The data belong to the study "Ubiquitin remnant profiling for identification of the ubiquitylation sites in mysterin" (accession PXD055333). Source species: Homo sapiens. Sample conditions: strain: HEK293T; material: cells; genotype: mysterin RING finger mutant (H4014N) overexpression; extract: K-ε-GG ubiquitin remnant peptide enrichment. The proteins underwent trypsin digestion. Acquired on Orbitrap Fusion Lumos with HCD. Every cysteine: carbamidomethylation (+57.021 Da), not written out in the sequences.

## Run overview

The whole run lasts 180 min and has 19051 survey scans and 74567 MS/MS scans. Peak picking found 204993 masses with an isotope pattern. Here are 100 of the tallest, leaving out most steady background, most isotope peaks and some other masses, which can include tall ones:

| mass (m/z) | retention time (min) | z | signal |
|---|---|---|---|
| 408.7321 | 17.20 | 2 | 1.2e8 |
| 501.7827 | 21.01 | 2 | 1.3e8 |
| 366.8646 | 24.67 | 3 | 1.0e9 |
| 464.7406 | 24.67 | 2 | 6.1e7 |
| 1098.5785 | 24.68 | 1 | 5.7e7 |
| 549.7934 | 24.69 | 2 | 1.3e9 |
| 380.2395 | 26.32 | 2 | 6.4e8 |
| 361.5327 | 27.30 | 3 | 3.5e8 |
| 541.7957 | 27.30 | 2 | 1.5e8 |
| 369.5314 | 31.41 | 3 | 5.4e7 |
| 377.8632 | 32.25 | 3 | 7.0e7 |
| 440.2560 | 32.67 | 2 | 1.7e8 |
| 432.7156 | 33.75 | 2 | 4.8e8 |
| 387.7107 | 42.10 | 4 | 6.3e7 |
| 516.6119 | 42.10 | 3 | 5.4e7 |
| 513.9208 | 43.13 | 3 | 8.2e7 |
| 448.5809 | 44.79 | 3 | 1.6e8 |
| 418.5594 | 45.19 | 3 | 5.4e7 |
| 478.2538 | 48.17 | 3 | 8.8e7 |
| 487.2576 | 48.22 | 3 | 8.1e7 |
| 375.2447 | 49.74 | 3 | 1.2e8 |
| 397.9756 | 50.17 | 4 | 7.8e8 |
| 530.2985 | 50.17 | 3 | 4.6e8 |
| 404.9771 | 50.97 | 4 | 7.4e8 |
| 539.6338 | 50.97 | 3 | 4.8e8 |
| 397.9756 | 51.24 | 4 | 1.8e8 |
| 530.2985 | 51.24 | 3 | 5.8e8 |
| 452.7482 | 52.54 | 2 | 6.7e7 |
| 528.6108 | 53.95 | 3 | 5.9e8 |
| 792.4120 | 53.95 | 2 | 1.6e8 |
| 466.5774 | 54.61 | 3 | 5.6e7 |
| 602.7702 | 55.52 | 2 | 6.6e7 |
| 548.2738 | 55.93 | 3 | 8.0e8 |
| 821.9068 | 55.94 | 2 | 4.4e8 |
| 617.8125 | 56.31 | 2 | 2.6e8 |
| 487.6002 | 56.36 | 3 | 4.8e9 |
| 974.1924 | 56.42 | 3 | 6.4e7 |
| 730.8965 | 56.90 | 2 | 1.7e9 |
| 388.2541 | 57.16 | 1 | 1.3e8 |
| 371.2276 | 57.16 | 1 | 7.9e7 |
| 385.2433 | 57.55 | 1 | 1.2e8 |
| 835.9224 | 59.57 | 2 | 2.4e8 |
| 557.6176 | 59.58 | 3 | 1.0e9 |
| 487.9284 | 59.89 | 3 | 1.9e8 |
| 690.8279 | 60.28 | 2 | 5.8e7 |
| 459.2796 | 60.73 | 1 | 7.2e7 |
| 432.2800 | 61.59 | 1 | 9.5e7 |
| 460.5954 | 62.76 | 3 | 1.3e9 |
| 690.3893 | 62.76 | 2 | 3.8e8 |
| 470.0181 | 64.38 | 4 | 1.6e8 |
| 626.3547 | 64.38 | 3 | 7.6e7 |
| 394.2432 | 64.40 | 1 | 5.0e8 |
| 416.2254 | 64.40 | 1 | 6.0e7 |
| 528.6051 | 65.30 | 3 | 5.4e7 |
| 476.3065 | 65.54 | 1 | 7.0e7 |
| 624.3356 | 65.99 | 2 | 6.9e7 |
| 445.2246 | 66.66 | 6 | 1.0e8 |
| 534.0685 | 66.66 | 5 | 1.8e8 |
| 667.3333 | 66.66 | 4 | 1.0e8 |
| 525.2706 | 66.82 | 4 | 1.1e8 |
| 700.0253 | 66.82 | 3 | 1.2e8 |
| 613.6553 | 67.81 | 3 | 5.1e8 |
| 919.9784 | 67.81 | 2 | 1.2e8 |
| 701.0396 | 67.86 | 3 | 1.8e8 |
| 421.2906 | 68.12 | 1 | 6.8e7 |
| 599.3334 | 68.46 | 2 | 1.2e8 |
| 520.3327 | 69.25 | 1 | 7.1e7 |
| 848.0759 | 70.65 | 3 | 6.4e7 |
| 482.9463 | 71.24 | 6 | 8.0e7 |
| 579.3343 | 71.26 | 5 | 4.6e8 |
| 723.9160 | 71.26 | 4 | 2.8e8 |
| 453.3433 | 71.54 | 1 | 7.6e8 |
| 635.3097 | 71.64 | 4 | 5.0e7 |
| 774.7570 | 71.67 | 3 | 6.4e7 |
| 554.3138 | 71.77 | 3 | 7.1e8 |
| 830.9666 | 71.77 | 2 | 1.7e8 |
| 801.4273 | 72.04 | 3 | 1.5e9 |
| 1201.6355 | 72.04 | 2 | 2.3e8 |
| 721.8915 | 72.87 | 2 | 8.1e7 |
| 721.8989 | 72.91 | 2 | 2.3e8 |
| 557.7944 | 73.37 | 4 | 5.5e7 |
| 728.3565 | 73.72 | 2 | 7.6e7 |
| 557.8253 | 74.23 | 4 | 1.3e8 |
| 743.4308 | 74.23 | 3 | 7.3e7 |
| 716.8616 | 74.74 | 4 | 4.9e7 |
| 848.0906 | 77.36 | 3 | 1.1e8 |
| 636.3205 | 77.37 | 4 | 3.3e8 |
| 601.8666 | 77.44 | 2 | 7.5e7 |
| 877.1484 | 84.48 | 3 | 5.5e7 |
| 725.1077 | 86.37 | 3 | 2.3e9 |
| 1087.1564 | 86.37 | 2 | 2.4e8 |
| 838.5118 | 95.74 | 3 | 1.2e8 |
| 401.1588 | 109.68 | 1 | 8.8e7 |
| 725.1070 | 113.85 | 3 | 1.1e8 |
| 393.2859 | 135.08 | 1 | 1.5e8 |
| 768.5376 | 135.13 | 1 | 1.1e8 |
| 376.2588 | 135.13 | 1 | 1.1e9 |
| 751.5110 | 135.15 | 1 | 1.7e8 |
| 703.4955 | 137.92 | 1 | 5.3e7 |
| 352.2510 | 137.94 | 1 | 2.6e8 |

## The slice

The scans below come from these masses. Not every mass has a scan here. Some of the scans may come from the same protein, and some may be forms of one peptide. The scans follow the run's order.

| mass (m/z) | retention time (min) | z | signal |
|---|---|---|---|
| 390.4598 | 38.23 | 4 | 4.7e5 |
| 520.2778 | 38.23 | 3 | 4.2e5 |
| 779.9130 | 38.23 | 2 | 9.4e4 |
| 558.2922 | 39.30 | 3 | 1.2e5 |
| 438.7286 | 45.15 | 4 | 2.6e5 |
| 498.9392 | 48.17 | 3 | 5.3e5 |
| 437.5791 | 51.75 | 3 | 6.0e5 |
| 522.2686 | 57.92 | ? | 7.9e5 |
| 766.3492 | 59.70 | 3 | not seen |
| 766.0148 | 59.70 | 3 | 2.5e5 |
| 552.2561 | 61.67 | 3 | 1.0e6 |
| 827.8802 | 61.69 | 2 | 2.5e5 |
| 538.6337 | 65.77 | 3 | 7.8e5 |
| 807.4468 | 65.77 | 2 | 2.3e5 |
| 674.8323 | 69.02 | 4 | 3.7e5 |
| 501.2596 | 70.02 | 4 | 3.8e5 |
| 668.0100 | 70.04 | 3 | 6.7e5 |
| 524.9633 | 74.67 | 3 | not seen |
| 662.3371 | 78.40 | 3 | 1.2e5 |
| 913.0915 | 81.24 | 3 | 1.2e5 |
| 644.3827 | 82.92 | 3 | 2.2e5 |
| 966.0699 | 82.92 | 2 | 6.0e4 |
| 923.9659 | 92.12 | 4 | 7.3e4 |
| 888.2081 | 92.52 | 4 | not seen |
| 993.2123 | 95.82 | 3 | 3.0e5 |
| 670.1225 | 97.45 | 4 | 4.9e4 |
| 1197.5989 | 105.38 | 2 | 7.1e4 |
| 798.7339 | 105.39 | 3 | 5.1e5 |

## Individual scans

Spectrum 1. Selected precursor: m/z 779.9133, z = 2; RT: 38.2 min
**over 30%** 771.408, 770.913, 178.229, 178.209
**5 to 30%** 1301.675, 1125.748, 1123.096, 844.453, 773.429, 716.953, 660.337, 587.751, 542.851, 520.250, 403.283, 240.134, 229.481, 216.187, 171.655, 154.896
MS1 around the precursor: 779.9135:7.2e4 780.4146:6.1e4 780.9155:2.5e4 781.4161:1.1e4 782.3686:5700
Assignment: EKSQK[+114.0429]AIQDEIR
Assignment confidence: good, 90%
Peak assignments: 660.337 (y5), 773.429 (y6), 844.453 (y7), 1301.675 (y10), 240.134 (b2-H2O), 770.913 (p-H2O^2), 771.408 (p-NH3^2)

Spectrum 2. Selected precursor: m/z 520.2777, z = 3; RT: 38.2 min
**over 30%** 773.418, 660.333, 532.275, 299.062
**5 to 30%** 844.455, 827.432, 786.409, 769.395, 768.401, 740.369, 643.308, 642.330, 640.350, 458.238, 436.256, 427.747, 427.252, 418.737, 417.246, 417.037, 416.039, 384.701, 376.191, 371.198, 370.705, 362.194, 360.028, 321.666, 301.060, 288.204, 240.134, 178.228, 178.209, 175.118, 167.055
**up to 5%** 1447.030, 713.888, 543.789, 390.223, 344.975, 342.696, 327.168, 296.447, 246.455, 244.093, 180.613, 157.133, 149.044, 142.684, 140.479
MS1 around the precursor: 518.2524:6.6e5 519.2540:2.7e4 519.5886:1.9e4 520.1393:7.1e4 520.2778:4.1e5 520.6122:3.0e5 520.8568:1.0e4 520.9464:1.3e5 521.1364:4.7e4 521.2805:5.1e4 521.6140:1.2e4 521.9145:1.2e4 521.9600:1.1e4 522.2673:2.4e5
Same neutral mass as scan 1, in a different charge state and at about the same time. Recurring here: that scan's y5, y6 and y7.
Assignment: EKSQK[+114.0429]AIQDEIR
Assignment confidence: firm, 98%
Peak assignments: 175.118 (y1), 288.204 (y2), 417.246 (y3), 532.275 (y4), 660.333 (y5), 773.418 (y6), 844.455 (y7), 786.409 (b6), 643.308 (y5-NH3), 321.666 (y5-H2O^2), 827.432 (y7-NH3), 240.134 (b2-H2O), 327.168 (b3-H2O), 768.401 (b6-H2O), 384.701 (b6-H2O^2), 244.093 (internal-QD), 458.238 (internal-SQK[+114.0429])

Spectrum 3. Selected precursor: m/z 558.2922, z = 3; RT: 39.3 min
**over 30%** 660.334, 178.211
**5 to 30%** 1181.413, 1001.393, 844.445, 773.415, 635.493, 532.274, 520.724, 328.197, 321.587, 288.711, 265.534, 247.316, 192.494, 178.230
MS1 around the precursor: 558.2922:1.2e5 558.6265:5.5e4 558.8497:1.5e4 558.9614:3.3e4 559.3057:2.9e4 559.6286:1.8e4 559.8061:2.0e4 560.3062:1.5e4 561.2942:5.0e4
Assignment: EK[+114.0429]SQK[+114.0429]AIQDEIR
Assignment confidence: tentative, 40%
Also possible: something else [tentative, 60%]
Peak assignments: 532.274 (y4), 660.334 (y5), 773.415 (y6), 844.445 (y7)

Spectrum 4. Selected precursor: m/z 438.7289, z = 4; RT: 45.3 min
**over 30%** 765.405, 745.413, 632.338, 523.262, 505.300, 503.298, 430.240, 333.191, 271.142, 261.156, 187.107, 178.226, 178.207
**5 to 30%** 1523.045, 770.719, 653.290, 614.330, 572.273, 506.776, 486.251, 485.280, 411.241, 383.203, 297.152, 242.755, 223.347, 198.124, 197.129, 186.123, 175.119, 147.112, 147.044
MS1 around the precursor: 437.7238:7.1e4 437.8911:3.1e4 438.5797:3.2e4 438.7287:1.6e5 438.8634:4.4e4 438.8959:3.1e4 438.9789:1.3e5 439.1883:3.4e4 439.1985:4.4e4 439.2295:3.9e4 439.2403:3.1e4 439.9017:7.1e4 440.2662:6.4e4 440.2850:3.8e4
Assignment: GKFNTSDVSAIEK[+114.0429]NK
Assignment confidence: firm, 99%
Peak assignments: 147.112 (y1), 261.156 (y2), 503.298 (y3), 632.338 (y4), 745.413 (y5), 186.123 (b2), 333.191 (b3), 485.280 (y3-H2O), 614.330 (y4-H2O)

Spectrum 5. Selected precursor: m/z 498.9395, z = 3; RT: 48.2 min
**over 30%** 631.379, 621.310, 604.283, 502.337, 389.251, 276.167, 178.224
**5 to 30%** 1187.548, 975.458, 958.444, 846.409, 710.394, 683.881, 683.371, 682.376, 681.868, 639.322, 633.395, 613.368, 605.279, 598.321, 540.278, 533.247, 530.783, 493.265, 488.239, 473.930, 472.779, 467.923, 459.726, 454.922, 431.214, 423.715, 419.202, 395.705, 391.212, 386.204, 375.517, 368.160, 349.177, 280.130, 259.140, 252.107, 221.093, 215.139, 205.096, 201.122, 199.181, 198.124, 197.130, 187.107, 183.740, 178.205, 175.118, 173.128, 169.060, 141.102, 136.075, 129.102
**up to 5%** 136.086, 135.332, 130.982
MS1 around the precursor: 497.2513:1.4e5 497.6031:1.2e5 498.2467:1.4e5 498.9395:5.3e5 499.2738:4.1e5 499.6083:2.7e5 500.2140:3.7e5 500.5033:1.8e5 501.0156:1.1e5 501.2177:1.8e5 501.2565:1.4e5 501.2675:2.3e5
Assignment: EGLHNAK[+114.0429]EILTR
Assignment confidence: firm, 99%
Peak assignments: 175.118 (y1), 276.167 (y2), 389.251 (y3), 502.337 (y4), 631.379 (y5), 472.779 (y7^2), 598.321 (y9^2), 683.371 (y11^2), 259.140 (y2-NH3), 613.368 (y5-H2O), 169.060 (b2-H2O), 419.202 (b4-H2O), 533.247 (b5-H2O), 604.283 (b6-H2O), 846.409 (b7-H2O), 423.715 (b7-H2O^2), 975.458 (b8-H2O), 488.239 (b8-H2O^2), 493.265 (p-NH3^3), 197.130 (internal-LT-H2O), 215.139 (internal-LT), 252.107 (internal-HN)

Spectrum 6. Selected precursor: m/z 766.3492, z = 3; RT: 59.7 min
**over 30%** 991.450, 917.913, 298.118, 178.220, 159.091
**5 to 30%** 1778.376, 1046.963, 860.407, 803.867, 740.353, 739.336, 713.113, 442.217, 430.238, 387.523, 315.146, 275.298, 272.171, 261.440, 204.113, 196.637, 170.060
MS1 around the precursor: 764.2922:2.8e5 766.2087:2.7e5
Assignment: WQFDIECDK[+114.0429]TAKDDSAPR via the M+1 peak
Assignment confidence: tentative, 50%
Also possible: WQFDIECDKTAK[+114.0429]DDSAPR via the M+1 peak [tentative, 40%]
Positional isomers that this scan does not fully resolve.
Peak assignments, taking the likeliest candidate: 272.171 (y2), 430.238 (y4), 739.336 (y12^2), 803.867 (y13^2), 860.407 (y14^2), 917.913 (y15^2), 991.450 (y16^2), 315.146 (b2), 1046.963 (y17-NH3^2), 298.118 (b2-NH3), 159.091 (W immonium)

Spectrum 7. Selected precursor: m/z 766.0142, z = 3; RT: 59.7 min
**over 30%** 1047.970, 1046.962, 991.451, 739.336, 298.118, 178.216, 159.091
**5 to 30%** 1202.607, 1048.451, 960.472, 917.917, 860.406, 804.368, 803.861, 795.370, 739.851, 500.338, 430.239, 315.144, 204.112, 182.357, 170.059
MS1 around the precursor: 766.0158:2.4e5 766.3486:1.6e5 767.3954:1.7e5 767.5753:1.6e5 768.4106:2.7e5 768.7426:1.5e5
Assignment: WQFDIECDK[+114.0429]TAKDDSAPR
Assignment confidence: good, 90%
Peak assignments: 430.239 (y4), 960.472 (y9), 1202.607 (y10), 739.336 (y12^2), 803.861 (y13^2), 860.406 (y14^2), 917.917 (y15^2), 991.451 (y16^2), 315.144 (b2), 1046.962 (y17-NH3^2), 298.118 (b2-NH3), 159.091 (W immonium), 804.368 (y13^2 13C)

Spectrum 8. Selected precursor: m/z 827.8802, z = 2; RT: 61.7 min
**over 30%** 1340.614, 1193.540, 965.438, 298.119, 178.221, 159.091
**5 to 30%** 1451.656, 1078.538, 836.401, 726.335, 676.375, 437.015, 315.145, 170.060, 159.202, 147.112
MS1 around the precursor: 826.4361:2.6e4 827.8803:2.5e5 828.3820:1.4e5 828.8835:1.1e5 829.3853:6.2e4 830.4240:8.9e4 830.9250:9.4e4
Assignment: WQFDIECDK[+114.0429]TAK
Assignment confidence: firm, 98%
Peak assignments: 147.112 (y1), 676.375 (y5), 836.401 (y6), 965.438 (y7), 1078.538 (y8), 1193.540 (y9), 1340.614 (y10), 315.145 (b2), 1451.656 (y11-NH3), 726.335 (y11-NH3^2), 298.119 (b2-NH3), 159.091 (W immonium)

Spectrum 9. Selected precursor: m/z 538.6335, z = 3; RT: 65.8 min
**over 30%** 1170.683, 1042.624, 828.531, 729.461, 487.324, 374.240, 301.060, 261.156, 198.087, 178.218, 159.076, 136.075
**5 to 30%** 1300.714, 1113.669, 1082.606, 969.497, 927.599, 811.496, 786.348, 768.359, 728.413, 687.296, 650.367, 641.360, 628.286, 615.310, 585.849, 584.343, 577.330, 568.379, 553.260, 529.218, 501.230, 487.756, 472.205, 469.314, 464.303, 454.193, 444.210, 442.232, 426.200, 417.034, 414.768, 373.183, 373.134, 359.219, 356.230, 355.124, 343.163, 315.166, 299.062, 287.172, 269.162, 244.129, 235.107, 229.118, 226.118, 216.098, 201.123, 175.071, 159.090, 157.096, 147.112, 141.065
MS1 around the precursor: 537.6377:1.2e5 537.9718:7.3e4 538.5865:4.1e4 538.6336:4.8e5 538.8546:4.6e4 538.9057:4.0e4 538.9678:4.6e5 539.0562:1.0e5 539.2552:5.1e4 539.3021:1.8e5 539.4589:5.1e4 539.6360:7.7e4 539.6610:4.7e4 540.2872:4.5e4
Assignment: ASGVEGADVVK[+114.0429]LLNK
Assignment confidence: firm, 99%
Peak assignments: 147.112 (y1), 261.156 (y2), 374.240 (y3), 487.324 (y4), 729.461 (y5), 828.531 (y6), 414.768 (y6^2), 927.599 (y7), 464.303 (y7^2), 1042.624 (y8), 1113.669 (y9), 1170.683 (y10), 585.849 (y10^2), 650.367 (y11^2), 728.413 (y13^2), 159.076 (b2), 216.098 (b3), 315.166 (b4), 444.210 (b5), 501.230 (b6), 687.296 (b8), 244.129 (y2-NH3), 356.230 (y3-H2O), 469.314 (y4-H2O), 811.496 (y6-NH3), 577.330 (y10-NH3^2), 641.360 (y11-H2O^2), 141.065 (b2-H2O), 198.087 (b3-H2O), 426.200 (b5-H2O), 768.359 (b9-H2O), 287.172 (a4), 157.096 (internal-GV), 201.123 (internal-VE-CO), 229.118 (internal-VE), 343.163 (internal-GVEG), 373.134 (internal-EGAD), 568.379 (internal-VK[+114.0429]LL)

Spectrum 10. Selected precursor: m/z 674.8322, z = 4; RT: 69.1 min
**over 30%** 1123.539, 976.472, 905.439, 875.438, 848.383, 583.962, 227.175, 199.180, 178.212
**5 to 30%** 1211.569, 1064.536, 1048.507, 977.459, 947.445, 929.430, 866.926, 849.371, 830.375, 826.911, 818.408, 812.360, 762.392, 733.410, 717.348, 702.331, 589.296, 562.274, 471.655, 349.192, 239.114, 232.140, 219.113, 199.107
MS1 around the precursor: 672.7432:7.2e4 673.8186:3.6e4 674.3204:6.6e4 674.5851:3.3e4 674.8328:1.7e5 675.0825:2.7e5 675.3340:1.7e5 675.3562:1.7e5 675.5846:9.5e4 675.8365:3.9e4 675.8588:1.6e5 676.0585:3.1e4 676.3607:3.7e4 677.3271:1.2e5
Assignment: EK[+114.0429]EEFAVPENSSVQQFKEEISK
Assignment confidence: tentative, 60%
Also possible: something else [tentative, 40%]
Peak assignments: 733.410 (y6), 762.392 (y13^2), 826.911 (y14^2), 875.438 (y15^2), 583.962 (y15^3), 848.383 (b6), 947.445 (b7), 818.408 (y14-NH3^2), 866.926 (y15-NH3^2), 830.375 (b6-H2O), 929.430 (b7-H2O), 219.113 (internal-FA)

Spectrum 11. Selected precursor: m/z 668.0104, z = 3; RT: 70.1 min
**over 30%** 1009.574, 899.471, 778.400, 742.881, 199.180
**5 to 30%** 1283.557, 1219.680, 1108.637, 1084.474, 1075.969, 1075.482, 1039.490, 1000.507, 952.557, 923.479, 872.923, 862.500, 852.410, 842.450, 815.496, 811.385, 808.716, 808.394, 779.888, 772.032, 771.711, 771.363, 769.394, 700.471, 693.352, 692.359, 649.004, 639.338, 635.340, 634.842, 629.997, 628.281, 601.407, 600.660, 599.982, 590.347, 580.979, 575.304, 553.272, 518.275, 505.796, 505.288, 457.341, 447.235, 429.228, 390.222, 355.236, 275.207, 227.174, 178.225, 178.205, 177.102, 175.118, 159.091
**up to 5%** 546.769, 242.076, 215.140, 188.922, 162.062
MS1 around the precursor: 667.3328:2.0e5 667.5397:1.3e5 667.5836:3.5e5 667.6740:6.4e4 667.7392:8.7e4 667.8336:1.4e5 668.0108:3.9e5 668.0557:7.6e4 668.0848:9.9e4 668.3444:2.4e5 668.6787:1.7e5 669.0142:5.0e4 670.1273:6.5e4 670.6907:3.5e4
Assignment: GFK[+114.0429]ATDCVGHDVVTLLR
Assignment confidence: firm, 99%
Peak assignments: 175.118 (y1), 601.407 (y5), 700.471 (y6), 815.496 (y7), 952.557 (y8), 1009.574 (y9), 505.288 (y9^2), 1108.637 (y10), 634.842 (y11^2), 692.359 (y12^2), 742.881 (y13^2), 778.400 (y14^2), 899.471 (y15^2), 599.982 (y15^3), 649.004 (y16^3), 447.235 (b3), 518.275 (b4), 769.394 (y14-H2O^2), 429.228 (b3-H2O), 177.102 (a2), 199.180 (internal-LL-CO), 215.140 (internal-TL), 227.174 (internal-LL), 635.340 (y11^2 13C)

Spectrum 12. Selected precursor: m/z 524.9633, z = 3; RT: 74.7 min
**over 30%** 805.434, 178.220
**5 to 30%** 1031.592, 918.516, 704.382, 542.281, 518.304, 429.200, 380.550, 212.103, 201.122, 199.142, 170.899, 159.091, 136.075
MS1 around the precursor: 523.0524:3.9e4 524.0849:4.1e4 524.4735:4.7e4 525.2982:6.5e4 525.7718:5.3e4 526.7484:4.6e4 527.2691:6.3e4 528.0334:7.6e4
Assignment: IDEAILITWTK[+114.0429]R
Assignment confidence: firm, 99%
Peak assignments: 518.304 (y3), 704.382 (y4), 805.434 (y5), 918.516 (y6), 1031.592 (y7), 429.200 (b4), 542.281 (b5), 201.122 (a2), 159.091 (W immonium)

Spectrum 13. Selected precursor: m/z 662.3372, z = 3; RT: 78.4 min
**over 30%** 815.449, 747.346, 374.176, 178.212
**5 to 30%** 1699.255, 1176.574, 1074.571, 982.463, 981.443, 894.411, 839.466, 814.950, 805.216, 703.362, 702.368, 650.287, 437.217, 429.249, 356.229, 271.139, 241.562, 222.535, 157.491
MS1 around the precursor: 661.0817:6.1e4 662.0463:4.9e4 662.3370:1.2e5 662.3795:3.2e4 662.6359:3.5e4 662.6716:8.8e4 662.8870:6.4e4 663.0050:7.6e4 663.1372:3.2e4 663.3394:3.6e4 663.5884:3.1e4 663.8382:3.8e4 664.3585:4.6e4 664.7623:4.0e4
Assignment: K[+114.0429]LPVGFTFSFPCQQSK
Assignment confidence: good, 90%
Peak assignments: 650.287 (y5), 747.346 (y6), 374.176 (y6^2), 894.411 (y7), 981.443 (y8), 356.229 (b2), 429.249 (b7^2), 839.466 (b7-H2O), 1074.571 (b9-NH3)

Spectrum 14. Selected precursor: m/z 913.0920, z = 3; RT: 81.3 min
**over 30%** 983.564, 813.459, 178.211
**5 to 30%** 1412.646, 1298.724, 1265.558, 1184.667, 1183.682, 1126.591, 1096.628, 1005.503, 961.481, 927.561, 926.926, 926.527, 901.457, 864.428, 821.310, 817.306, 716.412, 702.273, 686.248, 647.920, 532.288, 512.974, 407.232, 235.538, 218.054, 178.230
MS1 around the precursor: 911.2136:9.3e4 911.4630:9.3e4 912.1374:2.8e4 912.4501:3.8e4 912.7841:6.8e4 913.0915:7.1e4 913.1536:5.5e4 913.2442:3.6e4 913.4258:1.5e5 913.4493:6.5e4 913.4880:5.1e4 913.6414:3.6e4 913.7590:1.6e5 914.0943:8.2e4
Assignment: QDMEQAMTSSEMANSLGLPALK[+114.0429]DR
Assignment confidence: good, 90%
Peak assignments: 532.288 (y3), 716.412 (y5), 813.459 (y6), 407.232 (y6^2), 926.527 (y7), 983.564 (y8), 1096.628 (y9), 1183.682 (y10), 686.248 (b6-NH3)

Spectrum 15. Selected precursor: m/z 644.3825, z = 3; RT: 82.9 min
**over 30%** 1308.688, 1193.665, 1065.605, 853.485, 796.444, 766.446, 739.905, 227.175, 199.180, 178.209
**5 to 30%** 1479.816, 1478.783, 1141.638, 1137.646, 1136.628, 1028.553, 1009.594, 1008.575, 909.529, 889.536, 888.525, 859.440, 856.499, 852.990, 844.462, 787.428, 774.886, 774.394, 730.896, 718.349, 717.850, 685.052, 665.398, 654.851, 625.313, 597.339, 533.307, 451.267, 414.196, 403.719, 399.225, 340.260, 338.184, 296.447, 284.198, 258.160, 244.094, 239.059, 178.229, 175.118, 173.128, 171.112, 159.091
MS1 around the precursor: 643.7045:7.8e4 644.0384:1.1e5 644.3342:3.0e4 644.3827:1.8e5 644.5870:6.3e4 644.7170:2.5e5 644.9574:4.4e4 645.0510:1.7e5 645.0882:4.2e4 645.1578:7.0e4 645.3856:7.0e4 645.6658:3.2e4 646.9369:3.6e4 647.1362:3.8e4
Assignment: ILILGLDGAGK[+114.0429]TTILYR
Assignment confidence: firm, 99%
Peak assignments: 175.118 (y1), 338.184 (y2), 451.267 (y3), 665.398 (y5), 766.446 (y6), 1008.575 (y7), 1065.605 (y8), 533.307 (y8^2), 1193.665 (y10), 597.339 (y10^2), 1308.688 (y11), 654.851 (y11^2), 1478.783 (y13), 739.905 (y13^2), 796.444 (y14^2), 852.990 (y15^2), 909.529 (y16^2), 227.175 (b2), 340.260 (b3), 730.896 (y13-H2O^2), 787.428 (y14-H2O^2), 844.462 (y15-NH3^2), 199.180 (a2), 171.112 (internal-LG), 244.094 (internal-DGA), 284.198 (internal-ILG), 399.225 (internal-LGLD), 853.485 (y15^2 13C)

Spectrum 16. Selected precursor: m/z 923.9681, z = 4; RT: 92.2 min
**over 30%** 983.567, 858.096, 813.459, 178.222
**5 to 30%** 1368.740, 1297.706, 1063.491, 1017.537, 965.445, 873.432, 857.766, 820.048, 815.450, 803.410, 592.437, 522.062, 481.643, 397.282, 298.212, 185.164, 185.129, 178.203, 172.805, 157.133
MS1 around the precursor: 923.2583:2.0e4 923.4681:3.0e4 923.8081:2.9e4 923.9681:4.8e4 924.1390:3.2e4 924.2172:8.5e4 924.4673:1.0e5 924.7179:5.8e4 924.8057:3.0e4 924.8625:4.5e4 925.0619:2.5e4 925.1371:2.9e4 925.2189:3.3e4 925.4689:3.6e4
Assignment: AILVVFANKQDMEQAMTSSEMANSLGLPALK[+114.0429]DR
Assignment confidence: tentative, 60%
Also possible: something else [tentative, 40%]
Peak assignments: 813.459 (y6), 983.567 (y8), 1297.706 (y11), 1368.740 (y12), 185.129 (b2), 298.212 (b3), 397.282 (b4), 157.133 (a2)

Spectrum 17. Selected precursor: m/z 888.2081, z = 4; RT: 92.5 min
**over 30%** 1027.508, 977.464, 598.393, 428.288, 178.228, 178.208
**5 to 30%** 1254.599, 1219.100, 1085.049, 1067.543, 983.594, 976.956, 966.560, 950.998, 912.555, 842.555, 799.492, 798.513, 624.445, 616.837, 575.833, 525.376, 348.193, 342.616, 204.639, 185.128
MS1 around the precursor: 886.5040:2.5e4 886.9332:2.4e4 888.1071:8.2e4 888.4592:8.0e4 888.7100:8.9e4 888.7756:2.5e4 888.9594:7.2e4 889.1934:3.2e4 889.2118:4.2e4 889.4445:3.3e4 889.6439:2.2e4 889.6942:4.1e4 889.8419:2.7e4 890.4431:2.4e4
Assignment: KAILVVFANK[+114.0429]QDMEQAMTSSEMANSLGLPALK
Assignment confidence: good, 90%
Peak assignments: 428.288 (y4), 598.393 (y6), 798.513 (y8), 912.555 (y9), 983.594 (y10), 525.376 (b5), 624.445 (b6), 842.555 (b8), 950.998 (b16^2), 966.560 (y10-NH3)

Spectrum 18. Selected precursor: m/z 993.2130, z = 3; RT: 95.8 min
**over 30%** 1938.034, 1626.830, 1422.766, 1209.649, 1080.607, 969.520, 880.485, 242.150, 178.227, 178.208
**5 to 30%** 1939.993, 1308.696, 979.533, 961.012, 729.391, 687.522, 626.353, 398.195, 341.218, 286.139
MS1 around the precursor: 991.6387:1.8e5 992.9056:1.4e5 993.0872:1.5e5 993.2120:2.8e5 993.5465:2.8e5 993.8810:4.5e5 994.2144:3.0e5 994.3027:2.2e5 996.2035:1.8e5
Assignment: LQVGEVVTTIPTIGFNVETVTYK[+114.0429]NLK
Assignment confidence: good, 90%
Peak assignments: 880.485 (y6), 1080.607 (y8), 1209.649 (y9), 1422.766 (y11), 1626.830 (y13), 1938.034 (y16), 969.520 (y16^2), 242.150 (b2), 341.218 (b3), 626.353 (b6), 961.012 (y16-NH3^2), 286.139 (internal-VGE)

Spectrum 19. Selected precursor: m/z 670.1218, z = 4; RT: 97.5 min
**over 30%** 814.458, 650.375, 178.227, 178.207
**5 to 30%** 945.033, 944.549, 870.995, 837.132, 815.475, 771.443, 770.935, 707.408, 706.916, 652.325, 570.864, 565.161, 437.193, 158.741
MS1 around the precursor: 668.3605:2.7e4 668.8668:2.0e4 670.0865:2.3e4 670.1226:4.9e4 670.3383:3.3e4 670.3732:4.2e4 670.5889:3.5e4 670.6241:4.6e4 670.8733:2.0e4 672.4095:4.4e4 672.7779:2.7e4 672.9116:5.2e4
Assignment: GIFETK[+114.0429]FLSQIESDRLALLQVR
Assignment confidence: good, 90%
Peak assignments: 650.375 (y11^2), 706.916 (y12^2), 770.935 (y13^2), 814.458 (y14^2), 870.995 (y15^2), 944.549 (y16^2), 771.443 (y13^2 13C)

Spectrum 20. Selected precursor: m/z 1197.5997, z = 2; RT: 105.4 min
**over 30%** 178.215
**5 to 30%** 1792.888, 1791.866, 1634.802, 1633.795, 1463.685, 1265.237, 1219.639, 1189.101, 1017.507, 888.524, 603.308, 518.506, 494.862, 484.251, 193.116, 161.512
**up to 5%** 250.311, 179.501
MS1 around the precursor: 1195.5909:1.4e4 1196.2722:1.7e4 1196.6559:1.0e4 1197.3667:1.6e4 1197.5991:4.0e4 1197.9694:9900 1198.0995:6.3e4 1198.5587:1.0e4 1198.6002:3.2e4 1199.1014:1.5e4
Assignment: TSATK[+114.0429]GTGLDEAMEWLVETLK
Assignment confidence: good, 90%
Peak assignments: 888.524 (y7), 1219.639 (y10), 1463.685 (y12), 1633.795 (y14), 1791.866 (y16), 1017.507 (y17^2), 603.308 (b5), 1189.101 (p-NH3^2), 1634.802 (y14 13C)

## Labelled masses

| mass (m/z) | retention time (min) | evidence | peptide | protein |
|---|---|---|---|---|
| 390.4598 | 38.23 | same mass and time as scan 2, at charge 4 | EKSQK[+114.0429]AIQDEIR | MAD2L1 |
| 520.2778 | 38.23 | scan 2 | EKSQK[+114.0429]AIQDEIR | MAD2L1 |
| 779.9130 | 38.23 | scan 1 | EKSQK[+114.0429]AIQDEIR | MAD2L1 |
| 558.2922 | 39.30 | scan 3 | EK[+114.0429]SQK[+114.0429]AIQDEIR (only a guess) | MAD2L1, if the peptide is right |
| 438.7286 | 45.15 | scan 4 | GKFNTSDVSAIEK[+114.0429]NK | HK1 |
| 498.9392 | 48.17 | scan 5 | EGLHNAK[+114.0429]EILTR | HK1 |
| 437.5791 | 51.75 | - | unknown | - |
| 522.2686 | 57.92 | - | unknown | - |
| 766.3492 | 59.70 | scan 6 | WQFDIECDK[+114.0429]TAKDDSAPR via the M+1 peak (site uncertain) | MAD2L1 |
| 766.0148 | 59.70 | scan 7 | WQFDIECDK[+114.0429]TAKDDSAPR | MAD2L1 |
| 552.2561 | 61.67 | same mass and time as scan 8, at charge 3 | WQFDIECDK[+114.0429]TAK | MAD2L1 |
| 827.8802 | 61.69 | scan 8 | WQFDIECDK[+114.0429]TAK | MAD2L1 |
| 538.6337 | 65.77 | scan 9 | ASGVEGADVVK[+114.0429]LLNK | HK1 |
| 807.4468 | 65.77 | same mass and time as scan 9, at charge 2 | ASGVEGADVVK[+114.0429]LLNK | HK1 |
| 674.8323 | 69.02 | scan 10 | EK[+114.0429]EEFAVPENSSVQQFKEEISK (uncertain) | UBQLN1, if the peptide is right |
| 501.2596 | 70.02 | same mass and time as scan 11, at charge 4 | GFK[+114.0429]ATDCVGHDVVTLLR | HK1 |
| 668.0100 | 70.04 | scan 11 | GFK[+114.0429]ATDCVGHDVVTLLR | HK1 |
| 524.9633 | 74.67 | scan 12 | IDEAILITWTK[+114.0429]R | HK1 |
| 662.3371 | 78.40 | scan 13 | K[+114.0429]LPVGFTFSFPCQQSK | HK1 |
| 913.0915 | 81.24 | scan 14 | QDMEQAMTSSEMANSLGLPALK[+114.0429]DR | ARL1 |
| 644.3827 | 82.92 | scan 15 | ILILGLDGAGK[+114.0429]TTILYR | ARL1 |
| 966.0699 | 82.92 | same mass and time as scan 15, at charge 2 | ILILGLDGAGK[+114.0429]TTILYR | ARL1 |
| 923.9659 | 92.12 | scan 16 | AILVVFANKQDMEQAMTSSEMANSLGLPALK[+114.0429]DR (uncertain) | ARL1, if the peptide is right |
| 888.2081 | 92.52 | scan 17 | KAILVVFANK[+114.0429]QDMEQAMTSSEMANSLGLPALK | ARL1 |
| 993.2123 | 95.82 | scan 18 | LQVGEVVTTIPTIGFNVETVTYK[+114.0429]NLK | ARL1 |
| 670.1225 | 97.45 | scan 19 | GIFETK[+114.0429]FLSQIESDRLALLQVR | HK1 (or a close relative) |
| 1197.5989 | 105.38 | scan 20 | TSATK[+114.0429]GTGLDEAMEWLVETLK | ARL1 |
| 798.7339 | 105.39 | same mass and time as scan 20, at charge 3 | TSATK[+114.0429]GTGLDEAMEWLVETLK | ARL1 |

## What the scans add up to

- Scans 1, 2, 6, 7 and 8: 3 peptides of Mitotic spindle assembly checkpoint protein MAD2A (MAD2L1, Q13257). These scans cover residues 100-129 of its 205 residues. Scan 3 may belong here too.
- Scans 4, 5, 9, 11, 12, 13 and 19: 7 peptides of Hexokinase-1 (HK1, P19367). These scans cover residues 147-174, 177-191, 332-358, 622-638 and 780-801 of its 917 residues. 1 of the peptides could also come from a close relative.
- Scans 14, 15, 17, 18 and 20: 5 peptides of ADP-ribosylation factor-like protein 1 (ARL1, P40616). These scans cover residues 20-62, 118-151 and 158-178 of its 181 residues. Scan 16 may belong here too.